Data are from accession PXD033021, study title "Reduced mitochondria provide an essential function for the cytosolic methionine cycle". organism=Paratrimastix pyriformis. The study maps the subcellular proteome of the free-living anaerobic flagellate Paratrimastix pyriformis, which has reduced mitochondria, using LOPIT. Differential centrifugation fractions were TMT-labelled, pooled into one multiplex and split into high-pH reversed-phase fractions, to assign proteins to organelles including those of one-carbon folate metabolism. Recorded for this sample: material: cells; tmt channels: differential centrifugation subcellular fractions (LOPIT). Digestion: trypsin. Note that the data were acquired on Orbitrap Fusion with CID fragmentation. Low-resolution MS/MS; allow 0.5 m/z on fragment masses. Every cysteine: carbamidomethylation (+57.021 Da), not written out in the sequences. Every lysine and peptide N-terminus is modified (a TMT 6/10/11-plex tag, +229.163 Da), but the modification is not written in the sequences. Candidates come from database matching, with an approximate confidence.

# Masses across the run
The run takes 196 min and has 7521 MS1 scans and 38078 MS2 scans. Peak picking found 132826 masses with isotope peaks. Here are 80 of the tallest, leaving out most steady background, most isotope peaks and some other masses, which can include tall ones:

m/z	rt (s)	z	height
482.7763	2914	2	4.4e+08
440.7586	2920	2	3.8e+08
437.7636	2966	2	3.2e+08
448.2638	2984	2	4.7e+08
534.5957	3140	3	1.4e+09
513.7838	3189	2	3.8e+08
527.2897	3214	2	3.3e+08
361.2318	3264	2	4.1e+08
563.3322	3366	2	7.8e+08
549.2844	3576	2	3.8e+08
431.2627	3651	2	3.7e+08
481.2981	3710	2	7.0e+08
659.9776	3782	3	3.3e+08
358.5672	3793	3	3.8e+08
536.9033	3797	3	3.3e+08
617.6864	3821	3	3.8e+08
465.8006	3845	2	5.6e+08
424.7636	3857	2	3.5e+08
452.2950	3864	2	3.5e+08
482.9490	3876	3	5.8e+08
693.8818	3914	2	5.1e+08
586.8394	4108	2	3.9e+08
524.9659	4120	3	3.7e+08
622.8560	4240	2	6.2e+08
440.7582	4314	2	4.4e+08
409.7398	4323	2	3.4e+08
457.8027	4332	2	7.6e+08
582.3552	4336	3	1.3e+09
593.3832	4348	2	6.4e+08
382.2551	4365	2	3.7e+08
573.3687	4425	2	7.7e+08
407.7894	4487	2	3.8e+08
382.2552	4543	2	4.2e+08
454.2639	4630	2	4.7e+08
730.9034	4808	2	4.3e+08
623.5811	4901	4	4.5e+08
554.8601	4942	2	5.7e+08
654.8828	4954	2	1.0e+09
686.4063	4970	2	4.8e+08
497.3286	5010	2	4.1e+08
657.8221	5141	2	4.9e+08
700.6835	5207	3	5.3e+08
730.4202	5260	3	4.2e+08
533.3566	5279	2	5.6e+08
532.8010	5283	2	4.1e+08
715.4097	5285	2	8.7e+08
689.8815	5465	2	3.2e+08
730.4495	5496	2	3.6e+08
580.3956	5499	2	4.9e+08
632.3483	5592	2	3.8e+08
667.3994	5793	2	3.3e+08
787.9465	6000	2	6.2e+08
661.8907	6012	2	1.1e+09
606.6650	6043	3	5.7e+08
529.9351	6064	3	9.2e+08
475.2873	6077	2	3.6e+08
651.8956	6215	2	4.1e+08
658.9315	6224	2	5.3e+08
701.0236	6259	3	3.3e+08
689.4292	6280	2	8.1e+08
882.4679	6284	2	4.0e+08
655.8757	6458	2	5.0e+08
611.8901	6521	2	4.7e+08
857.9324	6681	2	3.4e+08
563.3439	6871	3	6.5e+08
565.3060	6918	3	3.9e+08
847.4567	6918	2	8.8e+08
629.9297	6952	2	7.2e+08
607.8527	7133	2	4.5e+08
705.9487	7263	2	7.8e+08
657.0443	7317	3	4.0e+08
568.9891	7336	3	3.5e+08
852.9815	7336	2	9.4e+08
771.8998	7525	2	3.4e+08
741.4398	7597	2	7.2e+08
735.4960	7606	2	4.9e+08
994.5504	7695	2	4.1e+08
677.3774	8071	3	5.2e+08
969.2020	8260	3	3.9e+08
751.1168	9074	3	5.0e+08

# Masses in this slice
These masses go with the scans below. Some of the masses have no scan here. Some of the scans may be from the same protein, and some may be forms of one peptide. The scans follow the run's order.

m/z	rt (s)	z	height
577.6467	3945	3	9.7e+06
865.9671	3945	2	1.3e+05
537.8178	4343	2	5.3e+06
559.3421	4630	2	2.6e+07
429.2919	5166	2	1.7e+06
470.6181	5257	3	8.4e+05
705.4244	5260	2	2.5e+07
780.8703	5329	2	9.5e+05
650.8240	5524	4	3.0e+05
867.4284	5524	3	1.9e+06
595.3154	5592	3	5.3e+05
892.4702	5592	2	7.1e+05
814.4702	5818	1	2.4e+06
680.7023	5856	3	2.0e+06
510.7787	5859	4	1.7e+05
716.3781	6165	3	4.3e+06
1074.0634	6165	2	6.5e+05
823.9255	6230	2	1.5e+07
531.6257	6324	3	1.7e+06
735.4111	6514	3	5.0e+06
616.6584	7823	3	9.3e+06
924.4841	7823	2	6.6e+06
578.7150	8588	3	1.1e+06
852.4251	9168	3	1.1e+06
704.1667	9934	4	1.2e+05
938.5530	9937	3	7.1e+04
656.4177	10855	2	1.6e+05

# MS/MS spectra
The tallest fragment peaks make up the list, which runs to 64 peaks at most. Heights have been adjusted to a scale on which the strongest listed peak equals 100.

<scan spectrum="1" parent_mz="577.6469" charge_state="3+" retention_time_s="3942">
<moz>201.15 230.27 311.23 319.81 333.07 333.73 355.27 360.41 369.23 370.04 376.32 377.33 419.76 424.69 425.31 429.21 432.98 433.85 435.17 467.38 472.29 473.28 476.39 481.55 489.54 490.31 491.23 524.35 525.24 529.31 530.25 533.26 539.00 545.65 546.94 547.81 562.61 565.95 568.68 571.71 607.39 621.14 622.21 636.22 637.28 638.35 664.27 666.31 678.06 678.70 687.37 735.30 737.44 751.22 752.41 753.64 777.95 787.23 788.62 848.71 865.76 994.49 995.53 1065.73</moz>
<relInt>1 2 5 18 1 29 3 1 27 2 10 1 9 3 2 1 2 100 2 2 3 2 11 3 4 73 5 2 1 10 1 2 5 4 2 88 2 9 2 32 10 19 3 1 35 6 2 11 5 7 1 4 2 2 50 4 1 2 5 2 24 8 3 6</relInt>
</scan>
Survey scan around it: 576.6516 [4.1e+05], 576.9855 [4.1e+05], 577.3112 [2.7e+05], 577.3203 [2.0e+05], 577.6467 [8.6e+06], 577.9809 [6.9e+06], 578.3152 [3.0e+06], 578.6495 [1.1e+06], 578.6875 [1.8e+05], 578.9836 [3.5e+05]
Labelled peaks:
376.32	y1
490.31	y2
637.28	y3
752.41	y4
994.49	y6
529.31	b4
666.31	b5
333.73	b5(2+)
737.44	b6
369.23	b6(2+)
433.85	b7(2+)
547.81	b9(2+)
735.30	y4-NH3
476.39	y11-H2O(3+)
424.69	b7-H2O(2+)
621.14	b10(2+) or y9-H2O(2+)
571.71	parent-H2O(3+)
377.33	y1 iso1
491.23	y2 iso1
530.25	b4 iso1
995.53	y6 iso1
ID: GANGHAEIDFNK - 0.99

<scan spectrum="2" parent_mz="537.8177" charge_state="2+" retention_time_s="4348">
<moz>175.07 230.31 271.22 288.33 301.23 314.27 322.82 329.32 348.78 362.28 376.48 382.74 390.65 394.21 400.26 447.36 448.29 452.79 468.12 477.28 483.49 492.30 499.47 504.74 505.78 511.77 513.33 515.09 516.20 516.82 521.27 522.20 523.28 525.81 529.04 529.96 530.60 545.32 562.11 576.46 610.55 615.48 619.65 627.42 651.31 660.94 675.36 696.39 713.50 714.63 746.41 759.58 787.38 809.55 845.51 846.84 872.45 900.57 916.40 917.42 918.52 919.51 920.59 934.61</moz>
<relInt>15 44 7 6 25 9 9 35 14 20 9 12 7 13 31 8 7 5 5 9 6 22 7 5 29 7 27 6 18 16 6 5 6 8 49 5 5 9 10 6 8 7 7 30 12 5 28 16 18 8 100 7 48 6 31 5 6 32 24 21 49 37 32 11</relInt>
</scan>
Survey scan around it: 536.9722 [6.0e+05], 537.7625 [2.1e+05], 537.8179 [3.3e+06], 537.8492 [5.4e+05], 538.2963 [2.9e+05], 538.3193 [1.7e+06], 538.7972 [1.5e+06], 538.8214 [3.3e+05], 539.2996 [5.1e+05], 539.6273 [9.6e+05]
Labelled peaks:
175.07	y1
288.33	y2
675.36	y5
746.41	y6
329.32	b1
400.26	b2
513.33	b3
627.42	b4
787.38	b5
900.57	b6
271.22	y2-NH3
545.32	y4-NH3
301.23	a1
529.04	parent-H2O(2+)
ID: VALNCIR - 0.99

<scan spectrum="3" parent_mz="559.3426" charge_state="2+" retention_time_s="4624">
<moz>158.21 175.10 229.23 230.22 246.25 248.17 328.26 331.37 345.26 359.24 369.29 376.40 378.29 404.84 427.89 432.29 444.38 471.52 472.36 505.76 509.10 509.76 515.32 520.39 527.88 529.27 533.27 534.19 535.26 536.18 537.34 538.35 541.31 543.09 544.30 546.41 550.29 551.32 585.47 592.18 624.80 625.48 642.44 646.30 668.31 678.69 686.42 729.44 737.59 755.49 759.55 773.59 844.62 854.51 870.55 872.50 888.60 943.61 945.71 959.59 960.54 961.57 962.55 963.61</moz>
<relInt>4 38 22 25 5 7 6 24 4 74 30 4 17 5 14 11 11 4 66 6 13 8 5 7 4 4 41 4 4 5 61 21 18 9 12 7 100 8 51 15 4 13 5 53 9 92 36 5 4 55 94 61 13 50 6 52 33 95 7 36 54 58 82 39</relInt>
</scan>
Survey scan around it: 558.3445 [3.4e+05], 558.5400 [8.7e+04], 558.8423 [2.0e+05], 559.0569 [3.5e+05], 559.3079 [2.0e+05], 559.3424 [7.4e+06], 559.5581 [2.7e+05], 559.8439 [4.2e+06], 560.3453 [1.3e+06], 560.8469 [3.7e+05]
Labelled peaks:
175.10	y1
246.25	y2
345.26	y3
432.29	y4
533.27	y5
646.30	y6
759.55	y7
359.24	b1
472.36	b2
585.47	b3
686.42	b4
773.59	b5
872.50	b6
943.61	b7
158.21	y1-NH3
229.23	y2-NH3
328.26	y3-NH3
515.32	y5-H2O
668.31	b4-H2O
755.49	b5-H2O
854.51	b6-H2O
331.37	a1
444.38	a2
844.62	a6
550.29	parent-H2O(2+)
534.19	y5 iso1
ID: ELITSVAR - 0.99

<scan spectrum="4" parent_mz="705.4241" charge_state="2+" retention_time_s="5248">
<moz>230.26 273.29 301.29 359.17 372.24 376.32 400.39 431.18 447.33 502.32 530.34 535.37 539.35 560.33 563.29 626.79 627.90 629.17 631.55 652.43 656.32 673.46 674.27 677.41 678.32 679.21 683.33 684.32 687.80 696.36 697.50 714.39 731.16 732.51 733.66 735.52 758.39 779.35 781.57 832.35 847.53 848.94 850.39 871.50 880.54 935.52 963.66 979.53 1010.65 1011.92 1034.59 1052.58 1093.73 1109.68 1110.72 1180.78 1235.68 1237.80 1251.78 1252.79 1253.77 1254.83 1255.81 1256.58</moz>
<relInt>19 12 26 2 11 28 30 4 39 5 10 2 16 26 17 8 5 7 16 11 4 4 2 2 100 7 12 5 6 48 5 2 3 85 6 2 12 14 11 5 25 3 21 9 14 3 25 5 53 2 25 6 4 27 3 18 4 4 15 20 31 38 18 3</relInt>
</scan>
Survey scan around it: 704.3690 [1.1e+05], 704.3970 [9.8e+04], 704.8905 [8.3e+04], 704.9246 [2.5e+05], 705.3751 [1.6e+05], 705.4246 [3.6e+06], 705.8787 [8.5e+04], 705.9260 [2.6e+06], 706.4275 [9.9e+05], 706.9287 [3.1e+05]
Labelled peaks:
376.32	y1
447.33	y2
560.33	y3
631.55	y4
732.51	y5
847.53	y6
1010.65	y7
1109.68	y8
301.29	b1
400.39	b2
563.29	b3
678.32	b4
779.35	b5
850.39	b6
963.66	b7
1034.59	b8
359.17	y1-NH3
714.39	y5-H2O
832.35	b6-H2O
273.29	a1
372.24	a2
535.37	a3
935.52	a7
696.36	parent-H2O(2+)
679.21	b4 iso1
733.66	y5 iso1
1110.72	y8 iso1
ID: AVYDTALAK - 0.99

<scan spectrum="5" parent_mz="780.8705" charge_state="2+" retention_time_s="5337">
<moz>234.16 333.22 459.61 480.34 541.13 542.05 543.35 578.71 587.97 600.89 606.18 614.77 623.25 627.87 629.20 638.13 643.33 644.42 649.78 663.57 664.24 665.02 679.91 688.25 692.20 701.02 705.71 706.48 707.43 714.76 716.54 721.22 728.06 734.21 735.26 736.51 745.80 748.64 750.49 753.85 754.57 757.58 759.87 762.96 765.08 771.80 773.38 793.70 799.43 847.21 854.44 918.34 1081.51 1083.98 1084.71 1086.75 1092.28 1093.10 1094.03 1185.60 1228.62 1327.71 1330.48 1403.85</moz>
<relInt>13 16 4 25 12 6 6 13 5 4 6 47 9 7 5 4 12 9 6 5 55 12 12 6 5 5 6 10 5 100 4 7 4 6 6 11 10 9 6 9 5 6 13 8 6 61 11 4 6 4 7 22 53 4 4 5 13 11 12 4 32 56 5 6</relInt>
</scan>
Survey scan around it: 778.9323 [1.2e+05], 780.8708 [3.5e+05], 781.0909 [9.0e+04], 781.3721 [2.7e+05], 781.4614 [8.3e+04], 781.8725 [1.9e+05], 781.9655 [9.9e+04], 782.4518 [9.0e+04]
Labelled peaks:
234.16	y2
333.22	y3
480.34	y4
643.33	y5
918.34	b6
1081.51	b7
1228.62	b8
1327.71	b9
771.80	parent-H2O(2+)
ID: NCTQNAYFVTN - 0.99

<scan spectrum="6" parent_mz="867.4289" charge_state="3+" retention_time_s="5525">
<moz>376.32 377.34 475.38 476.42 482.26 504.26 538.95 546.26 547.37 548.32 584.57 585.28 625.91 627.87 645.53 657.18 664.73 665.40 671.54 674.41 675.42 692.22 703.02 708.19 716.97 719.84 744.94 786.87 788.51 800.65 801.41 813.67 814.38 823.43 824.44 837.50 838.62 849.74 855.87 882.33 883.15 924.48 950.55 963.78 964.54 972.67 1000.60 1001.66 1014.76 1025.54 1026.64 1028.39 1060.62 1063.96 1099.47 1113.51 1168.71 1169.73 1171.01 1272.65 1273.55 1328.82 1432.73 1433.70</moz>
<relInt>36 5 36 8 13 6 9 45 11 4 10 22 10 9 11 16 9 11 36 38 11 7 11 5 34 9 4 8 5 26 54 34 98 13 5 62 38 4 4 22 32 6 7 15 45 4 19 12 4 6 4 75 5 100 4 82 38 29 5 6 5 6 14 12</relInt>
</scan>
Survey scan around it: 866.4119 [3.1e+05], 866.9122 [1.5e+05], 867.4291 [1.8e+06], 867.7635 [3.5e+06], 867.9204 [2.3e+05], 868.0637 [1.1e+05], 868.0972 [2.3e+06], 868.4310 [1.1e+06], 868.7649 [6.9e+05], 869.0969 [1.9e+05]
Labelled peaks:
376.32	y1
475.38	y2
546.26	y3
674.41	y4
837.50	y5
1000.60	y6
1168.71	y8
1328.82	y9
664.73	y9(2+)
744.94	y10(2+)
788.51	y11(2+)
482.26	b2
823.43	b5
924.48	b6
1025.54	b7
1272.65	b9
1432.73	b10
716.97	b10(2+)
882.33	b13(2+)
963.78	b14(2+)
1028.39	b15(2+)
1063.96	b16(2+)
627.87	b9-H2O(2+)
377.34	y1 iso1
476.42	y2 iso1
547.37	y3 iso1
675.42	y4 iso1
824.44	b5 iso1
838.62	y5 iso1
1001.66	y6 iso1
1026.64	b7 iso1
1169.73	y8 iso1
1273.55	b9 iso1
1433.70	b10 iso1
ID: HDPLMTTSCCPAYYQAVK - 0.99

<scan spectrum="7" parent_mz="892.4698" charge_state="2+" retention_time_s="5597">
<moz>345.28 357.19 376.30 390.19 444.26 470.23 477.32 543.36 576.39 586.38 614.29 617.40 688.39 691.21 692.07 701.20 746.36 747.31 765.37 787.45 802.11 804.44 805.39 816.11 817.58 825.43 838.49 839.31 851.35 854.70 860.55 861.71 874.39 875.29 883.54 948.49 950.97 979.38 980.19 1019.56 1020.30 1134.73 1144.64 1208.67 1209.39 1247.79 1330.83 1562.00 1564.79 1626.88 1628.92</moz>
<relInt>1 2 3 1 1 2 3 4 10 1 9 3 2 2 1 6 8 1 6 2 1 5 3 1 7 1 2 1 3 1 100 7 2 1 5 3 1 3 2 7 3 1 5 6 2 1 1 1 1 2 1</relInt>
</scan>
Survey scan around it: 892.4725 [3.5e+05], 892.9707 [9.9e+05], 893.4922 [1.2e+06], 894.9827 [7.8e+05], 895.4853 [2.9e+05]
Labelled peaks:
376.30	y1
477.32	y2
576.39	y3
804.44	y5
948.49	y7
1019.56	y8
765.37	b4
1208.67	b9
787.45	y5-NH3
883.54	parent-H2O(2+)
805.39	y5 iso1
ID: CM[Oxidation]LDAGSIDVTK - 0.99

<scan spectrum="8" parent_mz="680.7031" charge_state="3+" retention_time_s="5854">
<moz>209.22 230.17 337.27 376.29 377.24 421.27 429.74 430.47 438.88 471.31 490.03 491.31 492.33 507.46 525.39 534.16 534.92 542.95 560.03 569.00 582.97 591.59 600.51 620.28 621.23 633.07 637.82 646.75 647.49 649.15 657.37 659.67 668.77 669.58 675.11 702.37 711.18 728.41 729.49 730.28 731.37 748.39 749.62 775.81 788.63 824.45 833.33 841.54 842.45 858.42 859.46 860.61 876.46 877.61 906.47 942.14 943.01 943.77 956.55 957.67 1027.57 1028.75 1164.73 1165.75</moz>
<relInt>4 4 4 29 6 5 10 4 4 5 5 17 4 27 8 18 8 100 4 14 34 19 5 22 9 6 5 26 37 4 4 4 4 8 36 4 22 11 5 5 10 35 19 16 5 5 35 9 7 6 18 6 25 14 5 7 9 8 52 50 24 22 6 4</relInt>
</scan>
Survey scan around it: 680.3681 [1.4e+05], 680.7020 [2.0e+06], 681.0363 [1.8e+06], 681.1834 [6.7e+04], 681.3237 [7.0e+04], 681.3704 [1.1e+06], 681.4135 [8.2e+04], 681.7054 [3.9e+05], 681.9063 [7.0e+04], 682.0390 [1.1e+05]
Labelled peaks:
376.29	y1
491.31	y2
620.28	y3
748.39	y4
876.46	y5
507.46	y6(2+)
542.95	y7(2+)
600.51	y8(2+)
471.31	b3
728.41	b5
841.54	b6
956.55	b7
1027.57	b8
1164.73	b9
582.97	b9(2+)
646.75	b10(2+)
711.18	b11(2+)
775.81	b12(2+)
833.33	b13(2+)
731.37	y4-NH3
858.42	y5-H2O
859.46	y5-NH3
637.82	b10-H2O(2+)
377.24	y1 iso1
492.33	y2 iso1
621.23	y3 iso1
729.49	b5 iso1
860.61	y5-NH3 iso1
1165.75	b9 iso1
ID: GALAWLDAHQQEDK - 0.99

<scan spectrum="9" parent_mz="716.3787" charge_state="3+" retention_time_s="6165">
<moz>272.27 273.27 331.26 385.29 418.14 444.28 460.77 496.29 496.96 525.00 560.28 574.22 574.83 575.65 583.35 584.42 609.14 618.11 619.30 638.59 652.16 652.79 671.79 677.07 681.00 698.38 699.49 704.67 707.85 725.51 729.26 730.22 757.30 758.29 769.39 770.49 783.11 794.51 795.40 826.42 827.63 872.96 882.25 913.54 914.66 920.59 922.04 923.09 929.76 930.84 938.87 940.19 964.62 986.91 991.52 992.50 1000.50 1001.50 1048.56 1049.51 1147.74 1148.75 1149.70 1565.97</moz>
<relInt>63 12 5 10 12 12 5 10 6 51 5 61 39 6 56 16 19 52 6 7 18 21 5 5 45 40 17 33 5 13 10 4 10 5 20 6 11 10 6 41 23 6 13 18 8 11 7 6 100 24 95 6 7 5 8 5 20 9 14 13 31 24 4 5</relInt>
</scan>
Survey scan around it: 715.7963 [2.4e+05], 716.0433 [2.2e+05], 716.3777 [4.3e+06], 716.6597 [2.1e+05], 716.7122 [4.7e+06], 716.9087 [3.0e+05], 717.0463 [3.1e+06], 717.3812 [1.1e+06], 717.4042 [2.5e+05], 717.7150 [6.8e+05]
Labelled peaks:
272.27	y2
385.29	y3
583.35	y5
698.38	y6
769.39	y7
826.42	y8
913.54	y9
1000.50	y10
331.26	b1
444.28	b2
757.30	b5
920.59	b6
460.77	b6(2+)
991.52	b7
496.29	b7(2+)
1048.56	b8
525.00	b8(2+)
1147.74	b9
574.22	b9(2+)
618.11	b10(2+)
725.51	b13(2+)
783.11	b14(2+)
882.25	b16(2+)
938.87	b17(2+)
986.91	b18(2+)
681.00	b12-H2O(2+)
872.96	b16-H2O(2+)
929.76	b17-H2O(2+)
652.79	b11-H2O(2+) or b11-NH3(2+)
584.42	y5 iso1
699.49	y6 iso1
758.29	b5 iso1
770.49	y7 iso1
914.66	y9 iso1
992.50	b7 iso1
1001.50	y10 iso1
1148.75	b9 iso1
ID: TLPSEYAGVSSGADPTLPR - 0.99

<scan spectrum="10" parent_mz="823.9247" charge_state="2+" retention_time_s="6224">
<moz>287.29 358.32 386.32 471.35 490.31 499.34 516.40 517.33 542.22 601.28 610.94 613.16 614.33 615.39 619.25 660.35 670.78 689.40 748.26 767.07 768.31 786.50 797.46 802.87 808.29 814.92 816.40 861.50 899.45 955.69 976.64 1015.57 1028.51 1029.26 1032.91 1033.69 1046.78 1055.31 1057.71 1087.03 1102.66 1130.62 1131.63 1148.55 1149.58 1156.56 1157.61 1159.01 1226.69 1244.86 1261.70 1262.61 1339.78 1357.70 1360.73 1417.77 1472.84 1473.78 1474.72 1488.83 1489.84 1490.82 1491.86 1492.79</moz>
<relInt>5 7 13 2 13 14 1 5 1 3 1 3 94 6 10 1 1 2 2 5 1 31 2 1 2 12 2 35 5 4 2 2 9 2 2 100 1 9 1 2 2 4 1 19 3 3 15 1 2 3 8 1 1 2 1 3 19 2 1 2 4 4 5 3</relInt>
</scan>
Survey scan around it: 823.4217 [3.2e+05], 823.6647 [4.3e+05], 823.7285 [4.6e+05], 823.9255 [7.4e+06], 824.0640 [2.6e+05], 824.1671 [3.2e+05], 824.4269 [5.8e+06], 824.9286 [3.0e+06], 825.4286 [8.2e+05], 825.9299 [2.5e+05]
Labelled peaks:
490.31	y4
619.25	y5
861.50	y7
976.64	y8
1033.69	y9
517.33	y9(2+)
1148.55	y10
1261.70	y11
287.29	b1
386.32	b2
499.34	b3
614.33	b4
786.50	b6
899.45	b7
1028.51	b8
1157.61	b9
1244.86	b10
1472.84	b12
601.28	y5-H2O
1130.62	y10-H2O
358.32	a2
471.35	a3
814.92	parent-H2O(2+)
615.39	b4 iso1
1131.63	y10-H2O iso1
1149.58	y10 iso1
1262.61	y11 iso1
1473.78	b12 iso1
ID: GVLN[Deamidated]GDIEESIDR - 0.99

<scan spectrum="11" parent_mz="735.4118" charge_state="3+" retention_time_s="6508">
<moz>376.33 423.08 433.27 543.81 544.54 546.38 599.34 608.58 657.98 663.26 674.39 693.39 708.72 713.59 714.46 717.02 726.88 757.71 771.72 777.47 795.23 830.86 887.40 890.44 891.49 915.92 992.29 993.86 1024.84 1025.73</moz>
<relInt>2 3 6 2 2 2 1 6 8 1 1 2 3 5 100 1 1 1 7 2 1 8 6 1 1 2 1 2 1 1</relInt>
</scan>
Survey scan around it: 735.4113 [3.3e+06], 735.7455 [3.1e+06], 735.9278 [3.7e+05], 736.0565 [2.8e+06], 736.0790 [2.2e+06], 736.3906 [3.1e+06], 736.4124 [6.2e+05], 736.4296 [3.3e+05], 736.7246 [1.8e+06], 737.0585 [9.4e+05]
Labelled peaks:
777.47	y6
423.08	b3(2+)
543.81	b5(2+)
608.58	b6(2+)
657.98	b7(2+)
714.46	b8(2+)
771.72	b9(2+)
ID: QKELEEVINPIM[Oxidation]MR - 0.45; QKELEEVINPIMM[Oxidation]R - 0.40

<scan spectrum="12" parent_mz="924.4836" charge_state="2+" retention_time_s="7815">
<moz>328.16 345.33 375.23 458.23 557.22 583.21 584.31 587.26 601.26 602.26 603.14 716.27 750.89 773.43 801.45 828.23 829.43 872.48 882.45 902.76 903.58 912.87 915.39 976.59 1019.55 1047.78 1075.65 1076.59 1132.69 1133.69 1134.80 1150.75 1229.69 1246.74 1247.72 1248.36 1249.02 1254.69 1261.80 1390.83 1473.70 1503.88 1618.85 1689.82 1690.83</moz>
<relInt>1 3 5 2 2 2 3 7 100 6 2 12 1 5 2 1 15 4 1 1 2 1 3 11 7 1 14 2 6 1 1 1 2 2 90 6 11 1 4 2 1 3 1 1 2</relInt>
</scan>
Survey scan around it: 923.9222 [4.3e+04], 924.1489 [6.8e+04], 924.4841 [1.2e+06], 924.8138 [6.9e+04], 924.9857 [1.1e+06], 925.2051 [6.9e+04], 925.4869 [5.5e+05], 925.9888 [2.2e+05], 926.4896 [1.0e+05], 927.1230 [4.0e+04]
Labelled peaks:
375.23	y3
601.26	y5
773.43	y7
872.48	y8
1019.55	y9
1261.80	y11
1503.88	y13
345.33	b1
587.26	b3
829.43	b5
976.59	b6
1075.65	b7
1247.72	b9
583.21	y5-H2O
584.31	y5-NH3
716.27	y6 or b4
915.39	parent-H2O(2+)
602.26	y5 iso1
1076.59	b7 iso1
ID: DLEEIFVGDPETVR - 0.99

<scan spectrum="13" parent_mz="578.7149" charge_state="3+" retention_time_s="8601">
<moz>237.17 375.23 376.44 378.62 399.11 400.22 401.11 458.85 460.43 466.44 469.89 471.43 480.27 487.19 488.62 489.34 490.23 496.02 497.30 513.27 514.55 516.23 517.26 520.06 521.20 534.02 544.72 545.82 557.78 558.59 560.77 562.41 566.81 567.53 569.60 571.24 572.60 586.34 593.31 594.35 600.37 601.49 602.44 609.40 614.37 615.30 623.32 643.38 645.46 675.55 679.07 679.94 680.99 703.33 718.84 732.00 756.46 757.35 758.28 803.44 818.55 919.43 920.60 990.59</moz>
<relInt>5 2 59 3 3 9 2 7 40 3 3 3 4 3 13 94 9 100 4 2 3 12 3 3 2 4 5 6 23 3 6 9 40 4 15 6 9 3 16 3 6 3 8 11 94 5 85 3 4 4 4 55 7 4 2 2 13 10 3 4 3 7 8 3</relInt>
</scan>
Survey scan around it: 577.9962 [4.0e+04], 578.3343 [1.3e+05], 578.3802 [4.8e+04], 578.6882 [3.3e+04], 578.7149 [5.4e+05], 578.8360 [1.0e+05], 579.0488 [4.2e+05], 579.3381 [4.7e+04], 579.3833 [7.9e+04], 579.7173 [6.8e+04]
Labelled peaks:
376.44	y1
489.34	y2
602.44	y3
703.33	y4
818.55	y5
466.44	y6(2+)
480.27	b2
593.31	b3
803.44	b5
458.85	b6(2+)
516.23	b7(2+)
566.81	b8(2+)
623.32	b9(2+)
679.94	b10(2+)
562.41	y8-H2O(2+)
557.78	b8-H2O(2+)
614.37	b9-H2O(2+)
490.23	y2 iso1
594.35	b3 iso1
ID: HLIPILDTLLK - 0.99

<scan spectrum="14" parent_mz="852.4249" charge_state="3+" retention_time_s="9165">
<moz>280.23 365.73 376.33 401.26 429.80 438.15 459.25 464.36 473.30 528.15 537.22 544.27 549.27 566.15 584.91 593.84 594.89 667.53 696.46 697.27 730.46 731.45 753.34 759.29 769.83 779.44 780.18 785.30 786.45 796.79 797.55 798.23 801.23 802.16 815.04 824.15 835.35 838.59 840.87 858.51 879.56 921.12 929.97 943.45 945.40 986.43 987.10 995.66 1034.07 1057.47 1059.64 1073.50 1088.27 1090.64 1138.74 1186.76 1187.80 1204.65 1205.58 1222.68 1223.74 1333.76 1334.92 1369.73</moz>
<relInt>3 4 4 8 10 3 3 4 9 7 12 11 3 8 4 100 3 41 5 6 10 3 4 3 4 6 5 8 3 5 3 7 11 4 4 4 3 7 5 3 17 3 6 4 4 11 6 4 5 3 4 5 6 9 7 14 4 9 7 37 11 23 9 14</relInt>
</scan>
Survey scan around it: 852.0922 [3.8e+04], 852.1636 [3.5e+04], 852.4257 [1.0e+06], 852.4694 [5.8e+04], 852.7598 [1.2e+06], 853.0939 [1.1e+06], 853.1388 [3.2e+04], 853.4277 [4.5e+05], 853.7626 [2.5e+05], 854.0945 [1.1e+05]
Labelled peaks:
280.23	y2
438.15	y4
566.15	y5
697.27	y6
798.23	y7
1222.68	y11
1369.73	y12
473.30	b3
544.27	b4
730.46	b5
801.23	b6
401.26	b6(2+)
858.51	b7
429.80	b7(2+)
945.40	b8
1073.50	b9
537.22	b9(2+)
1186.76	b10
593.84	b10(2+)
1333.76	b11
667.53	b11(2+)
879.56	b15(2+)
929.97	b16(2+)
995.66	b17(2+)
1059.64	b18(2+)
1088.27	b19(2+)
1138.74	b20(2+)
549.27	y5-NH3
1204.65	y11-H2O
986.43	b17-H2O(2+)
731.45	b5 iso1
802.16	b6 iso1
1187.80	b10 iso1
1223.74	y11 iso1
1334.92	b11 iso1
ID: AATAWAGSQLFPQQATMQGTNF - 0.99

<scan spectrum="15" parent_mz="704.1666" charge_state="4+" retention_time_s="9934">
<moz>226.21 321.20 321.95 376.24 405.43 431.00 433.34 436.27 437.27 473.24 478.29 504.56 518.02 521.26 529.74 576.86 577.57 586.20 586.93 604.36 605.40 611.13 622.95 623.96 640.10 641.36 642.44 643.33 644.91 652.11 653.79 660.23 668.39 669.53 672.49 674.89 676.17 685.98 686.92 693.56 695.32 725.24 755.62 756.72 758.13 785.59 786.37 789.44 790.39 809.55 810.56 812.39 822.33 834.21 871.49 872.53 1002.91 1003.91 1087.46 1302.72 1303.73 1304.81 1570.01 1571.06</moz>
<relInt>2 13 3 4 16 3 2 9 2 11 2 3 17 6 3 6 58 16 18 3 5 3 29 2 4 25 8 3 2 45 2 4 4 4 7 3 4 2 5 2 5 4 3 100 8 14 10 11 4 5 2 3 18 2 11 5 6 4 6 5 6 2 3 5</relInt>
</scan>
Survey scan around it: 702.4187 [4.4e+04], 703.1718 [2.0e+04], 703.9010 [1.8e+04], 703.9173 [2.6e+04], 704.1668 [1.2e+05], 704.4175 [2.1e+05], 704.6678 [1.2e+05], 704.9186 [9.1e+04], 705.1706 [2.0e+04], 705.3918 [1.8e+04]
Labelled peaks:
376.24	y1
473.24	y2
641.36	y4
321.20	y4(2+)
809.55	y6
405.43	y6(2+)
518.02	y8(2+)
622.95	y10(2+)
672.49	y11(2+)
756.72	y13(2+)
822.33	y14(2+)
789.44	b5
586.20	b9(2+)
1302.72	b10
652.11	b10(2+)
785.59	b13(2+)
642.44	y4 iso1
790.39	b5 iso1
810.56	y6 iso1
ID: EAFVIPATLMPAVPLPQPAPAPK - 0.99

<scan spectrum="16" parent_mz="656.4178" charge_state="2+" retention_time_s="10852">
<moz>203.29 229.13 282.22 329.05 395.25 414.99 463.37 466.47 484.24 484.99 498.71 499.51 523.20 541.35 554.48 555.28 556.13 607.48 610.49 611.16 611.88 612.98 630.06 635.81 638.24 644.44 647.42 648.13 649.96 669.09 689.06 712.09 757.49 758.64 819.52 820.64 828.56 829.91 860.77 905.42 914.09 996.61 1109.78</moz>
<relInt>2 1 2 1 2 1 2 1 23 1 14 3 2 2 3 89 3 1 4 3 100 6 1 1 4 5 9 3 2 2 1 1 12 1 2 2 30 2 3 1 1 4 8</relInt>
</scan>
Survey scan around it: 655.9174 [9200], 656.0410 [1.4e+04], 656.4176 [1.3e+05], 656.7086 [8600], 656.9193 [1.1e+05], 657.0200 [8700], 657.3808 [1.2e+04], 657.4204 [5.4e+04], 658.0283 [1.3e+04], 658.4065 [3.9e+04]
Labelled peaks:
484.24	y5
555.28	y6
644.44	b4
757.49	b5
828.56	b6
996.61	b8
1109.78	b9
647.42	parent-H2O(2+)
556.13	y6 iso1
758.64	b5 iso1
ID: VIAMIAPAILA - 0.99

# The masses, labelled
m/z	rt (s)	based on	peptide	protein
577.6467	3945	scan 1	GANGHAEIDFNK	Fe-hydrogenase (A0ABQ8UGQ1)
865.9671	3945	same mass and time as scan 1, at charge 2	GANGHAEIDFNK	Fe-hydrogenase (A0ABQ8UGQ1)
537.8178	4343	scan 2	VALNCIR	Uncharacterized protein (A0ABQ8URD0)
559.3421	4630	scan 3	ELITSVAR	Fe-hydrogenase (A0ABQ8UGQ1)
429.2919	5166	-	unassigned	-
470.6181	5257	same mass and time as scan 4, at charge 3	AVYDTALAK	Uncharacterized protein (A0ABQ8URD0)
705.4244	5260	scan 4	AVYDTALAK	Uncharacterized protein (A0ABQ8URD0)
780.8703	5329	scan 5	NCTQNAYFVTN	Fe-hydrogenase (A0ABQ8UGQ1)
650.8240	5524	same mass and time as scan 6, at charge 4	HDPLMTTSCCPAYYQAVK	Fe-hydrogenase (A0ABQ8UGQ1)
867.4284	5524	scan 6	HDPLMTTSCCPAYYQAVK	Fe-hydrogenase (A0ABQ8UGQ1)
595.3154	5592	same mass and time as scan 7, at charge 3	CM[Oxidation]LDAGSIDVTK	Fe-hydrogenase (A0ABQ8UGQ1)
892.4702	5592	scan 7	CM[Oxidation]LDAGSIDVTK	Fe-hydrogenase (A0ABQ8UGQ1)
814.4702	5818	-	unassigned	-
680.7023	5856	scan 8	GALAWLDAHQQEDK	Heat shock cognate 70 kDa protein (A0ABQ8ULX2)
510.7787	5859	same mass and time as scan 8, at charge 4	GALAWLDAHQQEDK	Heat shock cognate 70 kDa protein (A0ABQ8ULX2)
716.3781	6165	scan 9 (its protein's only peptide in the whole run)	TLPSEYAGVSSGADPTLPR	Nicastrin (A0ABQ8UHS9) (rests on one peptide)
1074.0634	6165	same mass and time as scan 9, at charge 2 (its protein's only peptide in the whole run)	TLPSEYAGVSSGADPTLPR	Nicastrin (A0ABQ8UHS9) (rests on one peptide)
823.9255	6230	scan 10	GVLN[Deamidated]GDIEESIDR	Fe-hydrogenase (A0ABQ8UGQ1)
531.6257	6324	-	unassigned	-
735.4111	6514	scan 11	QKELEEVINPIM[Oxidation]MR (site uncertain)	Heat shock cognate 70 kDa protein (A0ABQ8ULX2)
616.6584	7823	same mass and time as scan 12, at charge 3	DLEEIFVGDPETVR	Fe-hydrogenase (A0ABQ8UGQ1)
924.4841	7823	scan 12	DLEEIFVGDPETVR	Fe-hydrogenase (A0ABQ8UGQ1)
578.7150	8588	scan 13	HLIPILDTLLK	Uncharacterized protein (A0ABQ8URD0)
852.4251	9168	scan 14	AATAWAGSQLFPQQATMQGTNF	Fe-hydrogenase (A0ABQ8UGQ1)
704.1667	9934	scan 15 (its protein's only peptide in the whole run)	EAFVIPATLMPAVPLPQPAPAPK	PATROL1-like C-terminal domain-containing protein (A0ABQ8U3P2) (rests on one peptide)
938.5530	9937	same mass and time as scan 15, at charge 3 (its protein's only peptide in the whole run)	EAFVIPATLMPAVPLPQPAPAPK	PATROL1-like C-terminal domain-containing protein (A0ABQ8U3P2) (rests on one peptide)
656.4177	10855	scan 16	VIAMIAPAILA	Fe-hydrogenase (A0ABQ8UGQ1)

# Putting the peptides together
- Scans 1, 3, 5, 6, 7, 10, 12, 14 and 16: 9 peptides of Fe-hydrogenase (PAPYR_8158, A0ABQ8UGQ1). These scans cover residues 15-35, 110-120, 187-198, 233-243, 290-307, 370-403 and 537-550 of its 592 residues.
- Scans 2, 4 and 13: 3 peptides of Uncharacterized protein (PAPYR_1825, A0ABQ8URD0). These scans cover residues 9-17, 90-96 and 677-687 of its 765 residues.
- Scans 8 and 11: 2 peptides of Heat shock cognate 70 kDa protein (PAPYR_3570, A0ABQ8ULX2). These scans cover residues 580-593 and 600-613 of its 674 residues.